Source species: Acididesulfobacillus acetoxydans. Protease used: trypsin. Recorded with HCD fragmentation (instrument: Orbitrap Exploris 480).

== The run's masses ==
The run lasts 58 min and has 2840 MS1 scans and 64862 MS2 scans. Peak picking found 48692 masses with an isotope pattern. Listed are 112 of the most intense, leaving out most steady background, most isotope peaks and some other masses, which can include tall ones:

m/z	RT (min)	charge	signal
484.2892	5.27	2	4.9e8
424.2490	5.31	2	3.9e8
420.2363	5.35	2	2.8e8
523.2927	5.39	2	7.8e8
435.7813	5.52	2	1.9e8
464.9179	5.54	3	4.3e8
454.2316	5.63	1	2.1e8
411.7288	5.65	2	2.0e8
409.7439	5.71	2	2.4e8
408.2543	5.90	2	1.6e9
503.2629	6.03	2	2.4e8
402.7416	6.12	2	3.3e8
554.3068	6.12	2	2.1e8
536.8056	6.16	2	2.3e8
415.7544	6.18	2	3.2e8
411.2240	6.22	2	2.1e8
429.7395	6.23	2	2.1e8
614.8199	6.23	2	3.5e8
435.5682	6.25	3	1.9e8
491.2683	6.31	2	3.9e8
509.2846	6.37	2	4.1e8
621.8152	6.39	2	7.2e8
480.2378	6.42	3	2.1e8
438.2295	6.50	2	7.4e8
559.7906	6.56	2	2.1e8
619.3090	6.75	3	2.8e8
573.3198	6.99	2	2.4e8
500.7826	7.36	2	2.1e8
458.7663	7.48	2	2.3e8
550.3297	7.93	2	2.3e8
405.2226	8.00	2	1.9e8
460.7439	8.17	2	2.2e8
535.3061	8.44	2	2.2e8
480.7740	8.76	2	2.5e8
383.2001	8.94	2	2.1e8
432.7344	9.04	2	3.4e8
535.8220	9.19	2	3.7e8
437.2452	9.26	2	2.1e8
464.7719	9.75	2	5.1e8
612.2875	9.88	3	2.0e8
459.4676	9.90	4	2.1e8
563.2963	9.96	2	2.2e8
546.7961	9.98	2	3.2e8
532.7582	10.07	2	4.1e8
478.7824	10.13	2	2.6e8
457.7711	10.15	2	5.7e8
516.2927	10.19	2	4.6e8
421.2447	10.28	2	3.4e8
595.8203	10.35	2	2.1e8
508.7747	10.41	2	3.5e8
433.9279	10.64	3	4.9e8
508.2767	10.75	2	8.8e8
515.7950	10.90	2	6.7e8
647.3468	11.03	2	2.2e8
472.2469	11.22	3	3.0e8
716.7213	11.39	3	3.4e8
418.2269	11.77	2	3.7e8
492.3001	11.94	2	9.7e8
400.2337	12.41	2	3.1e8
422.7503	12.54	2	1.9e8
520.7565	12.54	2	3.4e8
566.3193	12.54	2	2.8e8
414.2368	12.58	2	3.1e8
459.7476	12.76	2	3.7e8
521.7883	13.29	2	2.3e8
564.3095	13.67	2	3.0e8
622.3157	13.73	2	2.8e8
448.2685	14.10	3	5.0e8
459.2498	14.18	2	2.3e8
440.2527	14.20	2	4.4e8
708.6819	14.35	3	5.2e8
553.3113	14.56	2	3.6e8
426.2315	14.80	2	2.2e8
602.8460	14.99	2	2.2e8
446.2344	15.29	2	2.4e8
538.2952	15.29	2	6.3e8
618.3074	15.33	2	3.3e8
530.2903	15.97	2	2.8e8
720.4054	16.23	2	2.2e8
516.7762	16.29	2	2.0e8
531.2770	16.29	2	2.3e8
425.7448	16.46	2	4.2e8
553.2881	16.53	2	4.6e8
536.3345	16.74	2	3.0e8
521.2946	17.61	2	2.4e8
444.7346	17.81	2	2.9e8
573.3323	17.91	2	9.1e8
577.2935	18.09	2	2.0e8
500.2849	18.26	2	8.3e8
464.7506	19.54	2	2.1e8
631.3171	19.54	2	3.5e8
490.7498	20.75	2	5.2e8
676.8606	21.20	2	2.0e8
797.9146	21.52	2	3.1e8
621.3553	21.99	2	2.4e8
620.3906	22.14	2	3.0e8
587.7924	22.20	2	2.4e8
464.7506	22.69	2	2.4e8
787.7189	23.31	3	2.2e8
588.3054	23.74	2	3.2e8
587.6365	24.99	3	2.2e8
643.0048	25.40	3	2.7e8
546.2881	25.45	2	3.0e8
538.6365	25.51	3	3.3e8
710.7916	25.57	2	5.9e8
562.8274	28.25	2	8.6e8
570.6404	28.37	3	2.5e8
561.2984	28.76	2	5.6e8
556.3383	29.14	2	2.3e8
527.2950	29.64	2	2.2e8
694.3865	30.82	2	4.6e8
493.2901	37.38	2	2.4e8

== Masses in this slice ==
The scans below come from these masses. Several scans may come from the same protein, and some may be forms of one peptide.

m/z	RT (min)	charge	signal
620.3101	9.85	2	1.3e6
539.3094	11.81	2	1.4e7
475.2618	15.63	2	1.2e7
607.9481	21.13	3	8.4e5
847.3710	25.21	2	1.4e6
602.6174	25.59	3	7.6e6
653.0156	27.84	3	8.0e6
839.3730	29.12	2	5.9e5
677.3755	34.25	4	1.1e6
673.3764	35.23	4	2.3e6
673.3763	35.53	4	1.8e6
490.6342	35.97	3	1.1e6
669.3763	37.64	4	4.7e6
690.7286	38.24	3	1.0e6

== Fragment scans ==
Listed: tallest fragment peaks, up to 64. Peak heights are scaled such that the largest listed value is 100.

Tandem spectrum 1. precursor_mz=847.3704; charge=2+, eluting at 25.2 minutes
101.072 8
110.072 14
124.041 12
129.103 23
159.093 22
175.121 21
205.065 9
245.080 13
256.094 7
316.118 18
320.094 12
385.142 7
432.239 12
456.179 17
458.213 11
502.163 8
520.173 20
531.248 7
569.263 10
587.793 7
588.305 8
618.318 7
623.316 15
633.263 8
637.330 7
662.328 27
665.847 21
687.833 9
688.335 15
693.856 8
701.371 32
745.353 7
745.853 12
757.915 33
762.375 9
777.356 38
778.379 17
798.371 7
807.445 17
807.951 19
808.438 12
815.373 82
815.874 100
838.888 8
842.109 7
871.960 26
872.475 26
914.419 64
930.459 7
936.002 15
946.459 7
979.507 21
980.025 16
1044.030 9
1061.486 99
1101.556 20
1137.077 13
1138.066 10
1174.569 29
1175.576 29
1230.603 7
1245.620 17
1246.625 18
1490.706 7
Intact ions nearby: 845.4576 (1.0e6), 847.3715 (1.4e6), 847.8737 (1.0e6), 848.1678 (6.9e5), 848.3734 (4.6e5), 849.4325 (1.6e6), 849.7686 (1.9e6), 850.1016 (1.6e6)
Interpreted peaks:
* 175.121 = y1
* 432.239 = y3
* 662.328 = y5
* 777.356 = y6
* 914.419 = y7
* 1061.486 = y8
* 531.248 = y8^2
* 1174.569 = y9
* 587.793 = y9^2
* 1245.620 = y10
* 623.316 = y10^2
* 687.833 = y11^2
* 745.353 = y12^2
* 205.065 = b2
* 320.094 = b3
* 520.173 = b5
* 633.263 = b6
* 256.094 = b3-CH4SO
* 385.142 = b4-CH4SO
* 456.179 = b5-CH4SO
* 502.163 = b5-H2O
* 569.263 = b6-CH4SO
* 815.373 = precursor-CH4SO^2
* 316.118 = internal-DEA
* 110.072 = imm. H
* 159.093 = imm. W
* 688.335 = y11^2 13C
* 745.853 = y12^2 13C
* 815.874 = precursor-CH4SO^2 13C
* 1175.576 = y9 13C
* 1246.625 = y10 13C
Proposed peptide: GM[Oxidation]DEAIFHDTEAWR (0.99)
From: Cytosolic protein (DEACI_0978, A0A8S0W9E1)

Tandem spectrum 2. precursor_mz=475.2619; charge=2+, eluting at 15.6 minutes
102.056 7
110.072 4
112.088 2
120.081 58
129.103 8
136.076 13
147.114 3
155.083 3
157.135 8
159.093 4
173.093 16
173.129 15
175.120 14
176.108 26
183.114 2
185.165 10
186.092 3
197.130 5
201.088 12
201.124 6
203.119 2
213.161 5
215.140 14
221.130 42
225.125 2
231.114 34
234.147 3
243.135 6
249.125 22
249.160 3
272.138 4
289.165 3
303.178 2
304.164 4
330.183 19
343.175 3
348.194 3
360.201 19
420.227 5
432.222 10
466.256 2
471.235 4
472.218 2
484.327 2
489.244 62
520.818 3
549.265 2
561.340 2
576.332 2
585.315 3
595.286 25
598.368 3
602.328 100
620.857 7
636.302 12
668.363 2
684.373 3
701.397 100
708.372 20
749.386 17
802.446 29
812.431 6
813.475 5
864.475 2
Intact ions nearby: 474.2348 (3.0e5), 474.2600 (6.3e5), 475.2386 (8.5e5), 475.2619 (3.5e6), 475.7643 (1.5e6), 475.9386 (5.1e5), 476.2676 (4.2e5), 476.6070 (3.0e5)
Interpreted peaks:
* 175.120 = y1
* 289.165 = y2
* 360.201 = y3
* 489.244 = y4
* 602.328 = y5
* 701.397 = y6
* 802.446 = y7
* 249.125 = b2
* 348.194 = b3
* 272.138 = y2-NH3
* 343.175 = y3-NH3
* 471.235 = y4-H2O
* 472.218 = y4-NH3
* 684.373 = y6-NH3
* 231.114 = b2-H2O
* 330.183 = b3-H2O
* 221.130 = a2
* 466.256 = precursor-H2O^2
* 173.093 = internal-EA-CO
* 173.129 = internal-TV-CO
* 183.114 = internal-TV-H2O
* 185.165 = internal-VI-CO
* 201.088 = internal-EA
* 201.124 = internal-TV
* 213.161 = internal-VI
* 215.140 = internal-IE-CO
* 225.125 = internal-IE-H2O
* 243.135 = internal-IE
* 102.056 = imm. E
* 112.088 = imm. R-NH3
* 120.081 = imm. F
Proposed peptide: FTVIEANR (0.99)
From: Cytosolic protein (DEACI_0978, A0A8S0W9E1)

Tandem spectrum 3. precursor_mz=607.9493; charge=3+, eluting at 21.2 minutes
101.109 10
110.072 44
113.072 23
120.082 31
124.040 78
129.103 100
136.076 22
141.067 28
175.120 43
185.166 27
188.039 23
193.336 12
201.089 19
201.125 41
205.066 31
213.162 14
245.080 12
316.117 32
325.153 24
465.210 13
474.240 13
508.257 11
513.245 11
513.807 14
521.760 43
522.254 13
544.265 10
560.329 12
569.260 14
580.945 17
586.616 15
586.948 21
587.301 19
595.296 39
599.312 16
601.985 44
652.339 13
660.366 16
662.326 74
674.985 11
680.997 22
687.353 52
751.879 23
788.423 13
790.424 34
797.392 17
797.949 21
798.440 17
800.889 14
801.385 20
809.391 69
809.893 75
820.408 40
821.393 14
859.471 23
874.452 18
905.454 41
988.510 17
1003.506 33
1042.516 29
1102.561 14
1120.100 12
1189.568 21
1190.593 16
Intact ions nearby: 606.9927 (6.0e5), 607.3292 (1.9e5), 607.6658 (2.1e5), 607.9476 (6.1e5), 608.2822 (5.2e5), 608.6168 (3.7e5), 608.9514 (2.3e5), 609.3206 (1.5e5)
Compared with scan 1, this peptide measures about 128.10 Da heavier. The peaks in common include scan 1's b2. Shifted by that mass: that scan's y3 to 560.329 (y4 here), y5 to 790.424 (y6 here), y6 to 905.454 (y7 here), y7 to 1042.516 (y8 here), y8 to 1189.568 (y9 here).
Interpreted peaks:
* 560.329 = y4
* 790.424 = y6
* 905.454 = y7
* 1042.516 = y8
* 521.760 = y8^2
* 1189.568 = y9
* 595.296 = y9^2
* 687.353 = y11^2
* 751.879 = y12^2
* 809.391 = y13^2
* 205.066 = b2
* 129.103 = y1-H2O
* 513.245 = y8-NH3^2
* 800.889 = y13-NH3^2
* 141.067 = b2-CH4SO
* 569.260 = b6-CH4SO
* 586.616 = precursor-CH4SO^3
* 316.117 = internal-DEA
* 101.109 = imm. K
* 110.072 = imm. H
* 120.082 = imm. F
* 586.948 = precursor-CH4SO^3 13C
* 801.385 = y13-NH3^2 13C
* 809.893 = y13^2 13C
Proposed peptide: GM[Oxidation]DEAIFHDTEAWRK (0.99)
From: Cytosolic protein (DEACI_0978, A0A8S0W9E1)

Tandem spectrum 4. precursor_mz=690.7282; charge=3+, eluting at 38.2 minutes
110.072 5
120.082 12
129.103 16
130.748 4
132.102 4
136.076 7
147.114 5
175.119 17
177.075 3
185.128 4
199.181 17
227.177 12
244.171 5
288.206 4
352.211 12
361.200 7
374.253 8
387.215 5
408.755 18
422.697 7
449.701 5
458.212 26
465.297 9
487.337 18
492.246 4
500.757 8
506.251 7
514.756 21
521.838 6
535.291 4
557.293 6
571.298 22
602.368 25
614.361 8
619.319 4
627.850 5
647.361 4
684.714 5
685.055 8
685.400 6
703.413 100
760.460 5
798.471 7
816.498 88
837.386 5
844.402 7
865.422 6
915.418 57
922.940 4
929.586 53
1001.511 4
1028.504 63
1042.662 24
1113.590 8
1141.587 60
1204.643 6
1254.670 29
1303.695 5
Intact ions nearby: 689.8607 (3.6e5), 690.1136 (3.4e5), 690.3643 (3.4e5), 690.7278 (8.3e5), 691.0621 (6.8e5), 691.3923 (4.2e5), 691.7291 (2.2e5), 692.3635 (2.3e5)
Interpreted peaks:
* 175.119 = y1
* 374.253 = y3
* 487.337 = y4
* 244.171 = y4^2
* 602.368 = y5
* 703.413 = y6
* 352.211 = y6^2
* 816.498 = y7
* 408.755 = y7^2
* 929.586 = y8
* 465.297 = y8^2
* 1042.662 = y9
* 521.838 = y9^2
* 422.697 = b7^2
* 915.418 = b8
* 458.212 = b8^2
* 1028.504 = b9
* 514.756 = b9^2
* 1141.587 = b10
* 571.298 = b10^2
* 1254.670 = b11
* 627.850 = b11^2
* 685.400 = y6-H2O
* 798.471 = y7-H2O
* 449.701 = b8-NH3^2
* 506.251 = b9-NH3^2
* 619.319 = b11-NH3^2
* 1113.590 = a10
* 684.714 = precursor-H2O^3
* 685.055 = precursor-NH3^3
* 185.128 = internal-AL
* 199.181 = internal-LL-CO
* 227.177 = internal-LL
Proposed peptide: DDLTRDQALLLLTDLAKR (0.99)
From: Cytosolic protein (DEACI_0978, A0A8S0W9E1)

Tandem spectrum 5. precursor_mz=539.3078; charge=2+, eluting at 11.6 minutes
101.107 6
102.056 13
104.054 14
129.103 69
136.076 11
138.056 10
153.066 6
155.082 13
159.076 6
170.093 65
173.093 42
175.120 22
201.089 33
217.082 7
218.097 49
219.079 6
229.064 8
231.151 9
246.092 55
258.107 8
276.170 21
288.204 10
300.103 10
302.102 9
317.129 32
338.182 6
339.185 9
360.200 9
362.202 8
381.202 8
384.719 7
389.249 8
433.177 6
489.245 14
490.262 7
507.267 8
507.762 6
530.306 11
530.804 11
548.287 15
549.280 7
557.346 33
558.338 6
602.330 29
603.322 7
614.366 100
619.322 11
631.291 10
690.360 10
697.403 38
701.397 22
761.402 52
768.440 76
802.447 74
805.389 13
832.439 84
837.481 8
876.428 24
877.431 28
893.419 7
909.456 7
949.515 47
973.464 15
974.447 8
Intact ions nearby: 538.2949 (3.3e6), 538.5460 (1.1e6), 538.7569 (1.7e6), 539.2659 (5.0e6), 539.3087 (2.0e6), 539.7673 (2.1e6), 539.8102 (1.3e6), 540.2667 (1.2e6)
Relative to scan 2, this peptide measures about 128.09 Da heavier. The peaks in common include that scan's y1, y3, y4, y5, y6 and y7.
Interpreted peaks:
* 175.120 = y1
* 360.200 = y3
* 489.245 = y4
* 602.330 = y5
* 701.397 = y6
* 802.447 = y7
* 949.515 = y8
* 276.170 = b2
* 101.107 = a1
* 530.306 = precursor-H2O^2
* 102.056 = imm. E
* 530.804 = precursor-H2O^2 13C
Proposed peptide: KFTVIEANR (0.99)
From: Cytosolic protein (DEACI_0978, A0A8S0W9E1)

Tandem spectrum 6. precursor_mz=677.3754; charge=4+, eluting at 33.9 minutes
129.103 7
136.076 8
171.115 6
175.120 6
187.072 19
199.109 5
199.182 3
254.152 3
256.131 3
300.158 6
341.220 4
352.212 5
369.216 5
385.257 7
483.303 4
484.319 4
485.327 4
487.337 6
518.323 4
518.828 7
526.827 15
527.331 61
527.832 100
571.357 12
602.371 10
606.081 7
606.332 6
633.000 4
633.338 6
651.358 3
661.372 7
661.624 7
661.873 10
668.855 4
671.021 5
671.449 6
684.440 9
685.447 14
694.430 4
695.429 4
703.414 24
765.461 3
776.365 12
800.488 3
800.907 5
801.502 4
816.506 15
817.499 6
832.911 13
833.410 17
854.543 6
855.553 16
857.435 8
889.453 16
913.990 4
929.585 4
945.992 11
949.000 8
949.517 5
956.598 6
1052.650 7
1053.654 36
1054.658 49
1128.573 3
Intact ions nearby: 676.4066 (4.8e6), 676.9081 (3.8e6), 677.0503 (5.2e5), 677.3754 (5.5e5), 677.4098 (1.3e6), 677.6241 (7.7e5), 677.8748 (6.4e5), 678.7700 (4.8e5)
Compared with scan 4, the neutral mass is about 636.31 Da heavier. The peaks in common include that scan's y1, y4, y5, y6, y6^2, y7 and y8. Shifted by that mass, divided by the ion's charge: that scan's b8^2 to 776.365 (b13^2 here), b9^2 to 832.911 (b14^2 here), b10^2 to 889.453 (b15^2 here), b11^2 to 945.992 (b16^2 here).
Interpreted peaks:
* 175.120 = y1
* 487.337 = y4
* 602.371 = y5
* 703.414 = y6
* 352.212 = y6^2
* 816.506 = y7
* 929.585 = y8
* 776.365 = b13^2
* 832.911 = b14^2
* 889.453 = b15^2
* 945.992 = b16^2
* 661.372 = precursor-CH4SO^4
* 661.624 = precursor-CH4SO^4 13C
* 661.873 = precursor-CH4SO^4 13C2
* 833.410 = b14^2 13C
Proposed peptide: M[Oxidation]LM[Oxidation]TKDDLTRDQALLLLTDLAKR (0.90)
From: Cytosolic protein (DEACI_0978, A0A8S0W9E1)
Probable second peptide in the scan: EGIPTGLLSVPLR/2 at m/z 676.40, with b2 187.072, b3 300.158, y3 385.257, y5 571.357, y10 1052.650

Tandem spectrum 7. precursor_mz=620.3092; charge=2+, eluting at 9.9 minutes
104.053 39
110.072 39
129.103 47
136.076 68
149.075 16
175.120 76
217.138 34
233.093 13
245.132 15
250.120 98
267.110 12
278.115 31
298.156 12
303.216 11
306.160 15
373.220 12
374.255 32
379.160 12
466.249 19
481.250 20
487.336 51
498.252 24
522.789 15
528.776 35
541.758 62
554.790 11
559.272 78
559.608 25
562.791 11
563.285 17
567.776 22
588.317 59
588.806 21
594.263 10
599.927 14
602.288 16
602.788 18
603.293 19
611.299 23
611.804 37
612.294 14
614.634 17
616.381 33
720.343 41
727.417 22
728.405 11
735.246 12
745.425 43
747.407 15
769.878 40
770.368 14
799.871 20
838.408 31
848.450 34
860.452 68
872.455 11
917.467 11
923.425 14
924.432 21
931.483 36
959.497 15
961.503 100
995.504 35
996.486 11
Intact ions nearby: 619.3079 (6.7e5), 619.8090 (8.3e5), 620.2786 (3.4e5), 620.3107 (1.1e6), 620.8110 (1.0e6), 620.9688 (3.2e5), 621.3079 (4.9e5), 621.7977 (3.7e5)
Interpreted peaks:
* 175.120 = y1
* 747.407 = y6
* 848.450 = y7
* 995.504 = y8
* 498.252 = y8^2
* 554.790 = y9^2
* 245.132 = b2
* 602.288 = y5-NH3
* 931.483 = y8-CH4SO
* 466.249 = y8-CH4SO^2
* 522.789 = y9-CH4SO^2
* 603.293 = b5-H2O
* 217.138 = a2
* 611.299 = precursor-H2O^2
* 611.804 = precursor-NH3^2
* 104.053 = imm. M
Proposed peptide: MLM[Oxidation]TKDDLTR (0.99)
From: Cytosolic protein (DEACI_0978, A0A8S0W9E1)

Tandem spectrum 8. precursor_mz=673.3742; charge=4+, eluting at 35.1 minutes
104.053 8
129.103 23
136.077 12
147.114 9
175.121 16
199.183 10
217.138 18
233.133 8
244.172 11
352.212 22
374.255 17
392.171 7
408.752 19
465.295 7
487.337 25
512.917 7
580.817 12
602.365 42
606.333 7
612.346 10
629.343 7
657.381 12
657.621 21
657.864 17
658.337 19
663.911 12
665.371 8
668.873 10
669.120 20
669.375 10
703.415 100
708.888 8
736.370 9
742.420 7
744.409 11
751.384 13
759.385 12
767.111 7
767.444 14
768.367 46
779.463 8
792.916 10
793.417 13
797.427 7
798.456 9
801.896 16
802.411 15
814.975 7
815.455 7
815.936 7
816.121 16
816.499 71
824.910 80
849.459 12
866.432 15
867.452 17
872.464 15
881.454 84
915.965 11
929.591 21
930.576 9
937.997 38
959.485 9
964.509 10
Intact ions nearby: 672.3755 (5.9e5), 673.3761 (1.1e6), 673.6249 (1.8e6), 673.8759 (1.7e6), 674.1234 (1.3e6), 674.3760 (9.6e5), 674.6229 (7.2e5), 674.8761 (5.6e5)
Against scan 6, this peptide measures about 16.00 Da lighter. Shared peaks include scan 6's y1, y4, y5, y6, y6^2, y7 and y8. Moved by the same mass, divided by the ion's charge: that scan's b13^2 to 768.367, b14^2 to 824.910, b15^2 to 881.454, b16^2 to 937.997.
Interpreted peaks:
* 175.121 = y1
* 374.255 = y3
* 487.337 = y4
* 244.172 = y4^2
* 602.365 = y5
* 703.415 = y6
* 352.212 = y6^2
* 816.499 = y7
* 408.752 = y7^2
* 929.591 = y8
* 465.295 = y8^2
* 767.111 = y20^3
* 392.171 = b3
* 768.367 = b13^2
* 824.910 = b14^2
* 881.454 = b15^2
* 937.997 = b16^2
* 233.133 = a2
* 668.873 = precursor-H2O^4
* 669.120 = precursor-NH3^4
* 104.053 = imm. M
* 669.375 = precursor-NH3^4 13C
* 767.444 = y20^3 13C
Proposed peptide: M[Oxidation]LMTKDDLTRDQALLLLTDLAKR (0.55); else MLM[Oxidation]TKDDLTRDQALLLLTDLAKR (0.35)
Too few site-determining ions to place the modification firmly.
From: Cytosolic protein (DEACI_0978, A0A8S0W9E1)

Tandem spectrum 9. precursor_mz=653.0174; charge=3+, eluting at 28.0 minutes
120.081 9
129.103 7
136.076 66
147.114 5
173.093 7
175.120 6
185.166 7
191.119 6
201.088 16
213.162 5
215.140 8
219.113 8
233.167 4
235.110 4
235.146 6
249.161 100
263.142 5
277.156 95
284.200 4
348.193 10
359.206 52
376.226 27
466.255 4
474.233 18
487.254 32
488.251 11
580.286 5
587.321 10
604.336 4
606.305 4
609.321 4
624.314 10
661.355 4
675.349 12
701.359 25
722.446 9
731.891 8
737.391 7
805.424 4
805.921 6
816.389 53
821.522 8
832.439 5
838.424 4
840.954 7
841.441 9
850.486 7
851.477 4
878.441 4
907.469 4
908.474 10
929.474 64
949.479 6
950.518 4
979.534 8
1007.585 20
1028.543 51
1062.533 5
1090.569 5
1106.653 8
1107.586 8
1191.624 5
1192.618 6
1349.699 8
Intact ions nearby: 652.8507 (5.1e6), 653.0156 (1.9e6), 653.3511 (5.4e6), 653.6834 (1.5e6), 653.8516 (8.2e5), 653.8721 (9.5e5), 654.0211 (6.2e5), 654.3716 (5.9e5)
Interpreted peaks:
* 147.114 = y1
* 487.254 = y4
* 624.314 = y5
* 737.391 = y6
* 850.486 = y7
* 979.534 = y8
* 1107.586 = y9
* 1349.699 = y11
* 675.349 = y11^2
* 731.891 = y12^2
* 805.424 = y13^2
* 277.156 = b2
* 348.193 = b3
* 841.441 = b14^2
* 129.103 = y1-H2O
* 606.305 = y5-H2O
* 1090.569 = y9-NH3
* 609.321 = y10-H2O^2
* 832.439 = b7-H2O
* 249.161 = a2
* 191.119 = internal-AF-CO
* 219.113 = internal-AF
* 235.110 = internal-YA
* 120.081 = imm. F
* 136.076 = imm. Y
* 805.921 = y13^2 13C
Proposed peptide: LYAFINQQEILHPNEK (0.99)
From: Cytosolic protein (DEACI_0978, A0A8S0W9E1)
Probable second peptide in the scan: LYVLDNIDPSR/2 at m/z 652.85, with y1 175.120, y3 359.206, b3 376.226, y4 474.233, y5 587.321, b5 604.336, y6 701.359, y7 816.389, y8 929.474, y9 1028.543

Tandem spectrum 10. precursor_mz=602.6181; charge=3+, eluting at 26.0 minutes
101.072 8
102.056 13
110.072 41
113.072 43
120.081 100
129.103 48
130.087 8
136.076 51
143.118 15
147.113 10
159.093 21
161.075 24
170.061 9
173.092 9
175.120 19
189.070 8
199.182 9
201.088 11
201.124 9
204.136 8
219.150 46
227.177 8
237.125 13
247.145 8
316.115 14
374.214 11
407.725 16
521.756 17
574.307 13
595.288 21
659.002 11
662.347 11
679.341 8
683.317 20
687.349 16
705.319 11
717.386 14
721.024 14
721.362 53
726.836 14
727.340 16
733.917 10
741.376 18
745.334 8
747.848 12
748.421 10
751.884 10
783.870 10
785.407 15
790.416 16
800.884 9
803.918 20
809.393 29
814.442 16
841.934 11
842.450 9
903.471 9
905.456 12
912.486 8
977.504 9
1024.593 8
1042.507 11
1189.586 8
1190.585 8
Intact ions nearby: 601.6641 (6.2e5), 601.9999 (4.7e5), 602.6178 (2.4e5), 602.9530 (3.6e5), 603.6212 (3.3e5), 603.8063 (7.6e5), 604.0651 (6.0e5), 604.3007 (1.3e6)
Relative to scan 3, the neutral mass is about 15.99 Da lighter. Recurring here: scan 3's y7, y8, y8^2, y9, y9^2, y11^2, y12^2 and y13^2. Shifted by that mass: that scan's b2 to 189.070.
Interpreted peaks:
* 147.113 = y1
* 790.416 = y6
* 905.456 = y7
* 1042.507 = y8
* 521.756 = y8^2
* 1189.586 = y9
* 595.288 = y9^2
* 687.349 = y11^2
* 751.884 = y12^2
* 809.393 = y13^2
* 189.070 = b2
* 129.103 = y1-H2O
* 130.087 = y1-NH3
* 800.884 = y13-NH3^2
* 161.075 = a2
* 316.115 = internal-DEA
* 102.056 = imm. E
* 110.072 = imm. H
* 120.081 = imm. F
* 159.093 = imm. W
* 1190.585 = y9 13C
Proposed peptide: GMDEAIFHDTEAWRK (0.99)
From: Cytosolic protein (DEACI_0978, A0A8S0W9E1)

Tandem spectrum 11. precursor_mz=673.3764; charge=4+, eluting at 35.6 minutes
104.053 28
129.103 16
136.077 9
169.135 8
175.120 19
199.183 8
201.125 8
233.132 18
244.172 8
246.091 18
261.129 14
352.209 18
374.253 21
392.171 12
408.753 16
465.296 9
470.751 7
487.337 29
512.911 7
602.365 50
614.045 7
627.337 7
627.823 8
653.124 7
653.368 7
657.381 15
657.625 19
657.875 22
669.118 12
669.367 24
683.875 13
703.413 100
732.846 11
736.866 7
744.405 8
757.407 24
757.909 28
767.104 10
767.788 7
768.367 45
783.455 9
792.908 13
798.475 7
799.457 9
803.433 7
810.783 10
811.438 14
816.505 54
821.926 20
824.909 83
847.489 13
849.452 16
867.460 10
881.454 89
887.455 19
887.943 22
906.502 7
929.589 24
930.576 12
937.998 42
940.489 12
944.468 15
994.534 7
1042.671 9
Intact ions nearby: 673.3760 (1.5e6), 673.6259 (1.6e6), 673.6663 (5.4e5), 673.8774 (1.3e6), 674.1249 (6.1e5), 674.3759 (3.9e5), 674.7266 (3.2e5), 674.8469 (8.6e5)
Compared with scan 6, the neutral mass is about 16.00 Da lighter. The peaks in common include scan 6's y1, y4, y5, y6, y6^2, y7 and y8. Shifted by that mass, divided by the ion's charge: scan 6's b13^2 to 768.367, b14^2 to 824.909, b15^2 to 881.454, b16^2 to 937.998.
Interpreted peaks:
* 175.120 = y1
* 374.253 = y3
* 487.337 = y4
* 244.172 = y4^2
* 602.365 = y5
* 703.413 = y6
* 352.209 = y6^2
* 816.505 = y7
* 408.753 = y7^2
* 929.589 = y8
* 465.296 = y8^2
* 1042.671 = y9
* 614.045 = y16^3
* 767.104 = y20^3
* 810.783 = y21^3
* 261.129 = b2
* 392.171 = b3
* 732.846 = b12^2
* 768.367 = b13^2
* 824.909 = b14^2
* 881.454 = b15^2
* 937.998 = b16^2
* 994.534 = b17^2
* 798.475 = y7-H2O
* 799.457 = y7-NH3
* 233.132 = a2
* 669.118 = precursor-NH3^4
* 104.053 = imm. M
* 669.367 = precursor-NH3^4 13C
Proposed peptide: M[Oxidation]LMTKDDLTRDQALLLLTDLAKR (0.95)
From: Cytosolic protein (DEACI_0978, A0A8S0W9E1)

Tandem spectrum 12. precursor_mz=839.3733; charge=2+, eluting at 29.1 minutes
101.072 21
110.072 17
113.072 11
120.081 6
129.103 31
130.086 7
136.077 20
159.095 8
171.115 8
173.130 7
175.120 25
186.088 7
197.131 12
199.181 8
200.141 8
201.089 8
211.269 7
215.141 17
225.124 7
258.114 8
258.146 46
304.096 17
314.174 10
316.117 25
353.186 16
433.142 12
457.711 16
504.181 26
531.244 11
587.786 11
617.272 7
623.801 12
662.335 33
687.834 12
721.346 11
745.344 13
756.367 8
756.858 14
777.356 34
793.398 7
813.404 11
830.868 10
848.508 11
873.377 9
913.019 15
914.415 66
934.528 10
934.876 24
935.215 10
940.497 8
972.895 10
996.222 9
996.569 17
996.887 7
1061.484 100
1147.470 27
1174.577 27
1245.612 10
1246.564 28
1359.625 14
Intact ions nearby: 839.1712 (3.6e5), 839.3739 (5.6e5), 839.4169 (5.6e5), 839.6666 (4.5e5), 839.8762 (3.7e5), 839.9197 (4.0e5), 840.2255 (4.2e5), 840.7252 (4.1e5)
Compared with scan 1, the neutral mass is about 15.99 Da lighter. The peaks in common include scan 1's y7, y8, y8^2, y9, y9^2, y10, y11^2 and y12^2. Moved by the same mass: scan 1's b3 to 304.096, b5 to 504.181, b6 to 617.272.
Interpreted peaks:
* 175.120 = y1
* 662.335 = y5
* 777.356 = y6
* 914.415 = y7
* 457.711 = y7^2
* 1061.484 = y8
* 531.244 = y8^2
* 1174.577 = y9
* 587.786 = y9^2
* 1245.612 = y10
* 687.834 = y11^2
* 745.344 = y12^2
* 304.096 = b3
* 433.142 = b4
* 504.181 = b5
* 617.272 = b6
* 830.868 = precursor-NH3^2
* 201.089 = internal-EA
* 314.174 = internal-EAI
* 316.117 = internal-DEA
* 110.072 = imm. H
* 120.081 = imm. F
* 159.095 = imm. W
Proposed peptide: GMDEAIFHDTEAWR (0.99)
From: Cytosolic protein (DEACI_0978, A0A8S0W9E1)

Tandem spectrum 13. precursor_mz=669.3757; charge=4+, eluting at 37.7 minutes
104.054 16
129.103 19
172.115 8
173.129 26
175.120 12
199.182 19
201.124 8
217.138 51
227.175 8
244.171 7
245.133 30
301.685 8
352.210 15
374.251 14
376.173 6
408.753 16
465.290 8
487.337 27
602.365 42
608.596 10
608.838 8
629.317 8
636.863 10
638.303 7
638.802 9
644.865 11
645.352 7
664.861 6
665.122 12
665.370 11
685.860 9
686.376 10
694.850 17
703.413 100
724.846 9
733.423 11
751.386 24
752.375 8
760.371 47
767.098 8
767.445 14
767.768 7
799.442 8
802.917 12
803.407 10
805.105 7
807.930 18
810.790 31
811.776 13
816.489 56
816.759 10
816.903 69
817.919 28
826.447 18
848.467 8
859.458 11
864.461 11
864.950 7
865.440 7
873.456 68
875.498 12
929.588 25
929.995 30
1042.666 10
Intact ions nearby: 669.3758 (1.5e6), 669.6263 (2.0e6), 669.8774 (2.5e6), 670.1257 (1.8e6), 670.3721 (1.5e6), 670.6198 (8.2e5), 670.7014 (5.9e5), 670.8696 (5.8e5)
Against scan 11, this peptide measures about 16.00 Da lighter. Recurring here: that scan's y6^2, y7, y7^2, y8, y8^2, y9, y20^3 and y21^3. Shifted by that mass, divided by the ion's charge: scan 11's b2 to 245.133, b3 to 376.173, b12^2 to 724.846, b13^2 to 760.371, b14^2 to 816.903.
Interpreted peaks:
* 175.120 = y1
* 374.251 = y3
* 487.337 = y4
* 244.171 = y4^2
* 602.365 = y5
* 301.685 = y5^2
* 703.413 = y6
* 352.210 = y6^2
* 816.489 = y7
* 408.753 = y7^2
* 929.588 = y8
* 465.290 = y8^2
* 1042.666 = y9
* 733.423 = y19^3
* 767.098 = y20^3
* 810.790 = y21^3
* 848.467 = y22^3
* 245.133 = b2
* 376.173 = b3
* 724.846 = b12^2
* 760.371 = b13^2
* 816.903 = b14^2
* 873.456 = b15^2
* 929.995 = b16^2
* 686.376 = y6-NH3
* 864.461 = b15-H2O^2
* 864.950 = b15-NH3^2
* 217.138 = a2
* 664.861 = precursor-H2O^4
* 665.122 = precursor-NH3^4
* 199.182 = internal-LL-CO
* 227.175 = internal-LL
* 104.054 = imm. M
* 665.370 = precursor-NH3^4 13C
Proposed peptide: MLMTKDDLTRDQALLLLTDLAKR (0.99)
From: Cytosolic protein (DEACI_0978, A0A8S0W9E1)

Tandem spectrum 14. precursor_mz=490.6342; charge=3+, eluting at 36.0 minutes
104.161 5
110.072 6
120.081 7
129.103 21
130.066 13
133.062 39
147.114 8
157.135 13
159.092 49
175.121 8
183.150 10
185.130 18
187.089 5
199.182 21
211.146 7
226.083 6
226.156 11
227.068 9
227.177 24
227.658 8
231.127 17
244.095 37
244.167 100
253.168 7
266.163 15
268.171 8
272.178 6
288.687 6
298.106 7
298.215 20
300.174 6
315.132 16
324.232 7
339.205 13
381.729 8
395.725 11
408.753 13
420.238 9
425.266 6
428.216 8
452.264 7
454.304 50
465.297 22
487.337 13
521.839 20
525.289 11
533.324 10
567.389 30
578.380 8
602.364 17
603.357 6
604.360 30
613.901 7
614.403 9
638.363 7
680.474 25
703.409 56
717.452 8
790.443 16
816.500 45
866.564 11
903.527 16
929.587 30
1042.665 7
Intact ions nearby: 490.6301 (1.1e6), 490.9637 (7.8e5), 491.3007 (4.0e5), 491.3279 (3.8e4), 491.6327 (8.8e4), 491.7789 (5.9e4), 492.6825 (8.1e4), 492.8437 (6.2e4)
Relative to scan 4, the neutral mass is about 600.28 Da lighter. The peaks in common include scan 4's y5, y6, y7, y7^2, y8, y8^2, y9 and y9^2. Shifted by that mass: scan 4's b8 to 315.132 (b3 here), b9 to 428.216 (b4 here).
Interpreted peaks:
* 175.121 = y1
* 487.337 = y4
* 602.364 = y5
* 703.409 = y6
* 816.500 = y7
* 408.753 = y7^2
* 929.587 = y8
* 465.297 = y8^2
* 1042.665 = y9
* 521.839 = y9^2
* 578.380 = y10^2
* 613.901 = y11^2
* 244.095 = b2
* 315.132 = b3
* 428.216 = b4
* 226.083 = b2-H2O
* 227.068 = b2-NH3
* 298.106 = b3-NH3
* 157.135 = internal-AL-CO
* 185.130 = internal-AL
* 199.182 = internal-LL-CO
* 227.177 = internal-LL
* 298.215 = internal-ALL
* 614.403 = y11^2 13C
Proposed peptide: DQALLLLTDLAKR (0.90)
From: Cytosolic protein (DEACI_0978, A0A8S0W9E1)
Probable second peptide in the scan: KHPGIAWLLPIPK/3 at m/z 490.64, with y1 147.114, y2 244.167, b2 266.163, b4 420.238, y4 454.304, b5 533.324, y5 567.389, b6 604.360, y6 680.474, b7 790.443, b8 903.527

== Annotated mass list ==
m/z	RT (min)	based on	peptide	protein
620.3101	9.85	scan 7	MLM[Oxidation]TKDDLTR	Cytosolic protein (A0A8S0W9E1)
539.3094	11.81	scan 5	KFTVIEANR	Cytosolic protein (A0A8S0W9E1)
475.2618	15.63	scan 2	FTVIEANR	Cytosolic protein (A0A8S0W9E1)
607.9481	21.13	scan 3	GM[Oxidation]DEAIFHDTEAWRK	Cytosolic protein (A0A8S0W9E1)
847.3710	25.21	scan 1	GM[Oxidation]DEAIFHDTEAWR	Cytosolic protein (A0A8S0W9E1)
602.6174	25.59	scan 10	GMDEAIFHDTEAWRK	Cytosolic protein (A0A8S0W9E1)
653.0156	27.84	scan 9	LYAFINQQEILHPNEK	Cytosolic protein (A0A8S0W9E1)
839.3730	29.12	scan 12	GMDEAIFHDTEAWR	Cytosolic protein (A0A8S0W9E1)
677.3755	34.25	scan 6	M[Oxidation]LM[Oxidation]TKDDLTRDQALLLLTDLAKR	Cytosolic protein (A0A8S0W9E1)
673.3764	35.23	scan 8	M[Oxidation]LMTKDDLTRDQALLLLTDLAKR (site uncertain)	Cytosolic protein (A0A8S0W9E1)
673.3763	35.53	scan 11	M[Oxidation]LMTKDDLTRDQALLLLTDLAKR	Cytosolic protein (A0A8S0W9E1)
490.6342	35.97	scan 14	DQALLLLTDLAKR	Cytosolic protein (A0A8S0W9E1)
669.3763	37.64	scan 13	MLMTKDDLTRDQALLLLTDLAKR	Cytosolic protein (A0A8S0W9E1)
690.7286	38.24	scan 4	DDLTRDQALLLLTDLAKR	Cytosolic protein (A0A8S0W9E1)

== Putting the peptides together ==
- Scans 1, 2, 3, 4, 5, 6, 7, 8, 9, 10, 11, 12, 13 and 14: 9 peptides of Cytosolic protein (DEACI_0978, A0A8S0W9E1). These scans cover residues 1-23, 40-62 and 86-101 of its 171 residues.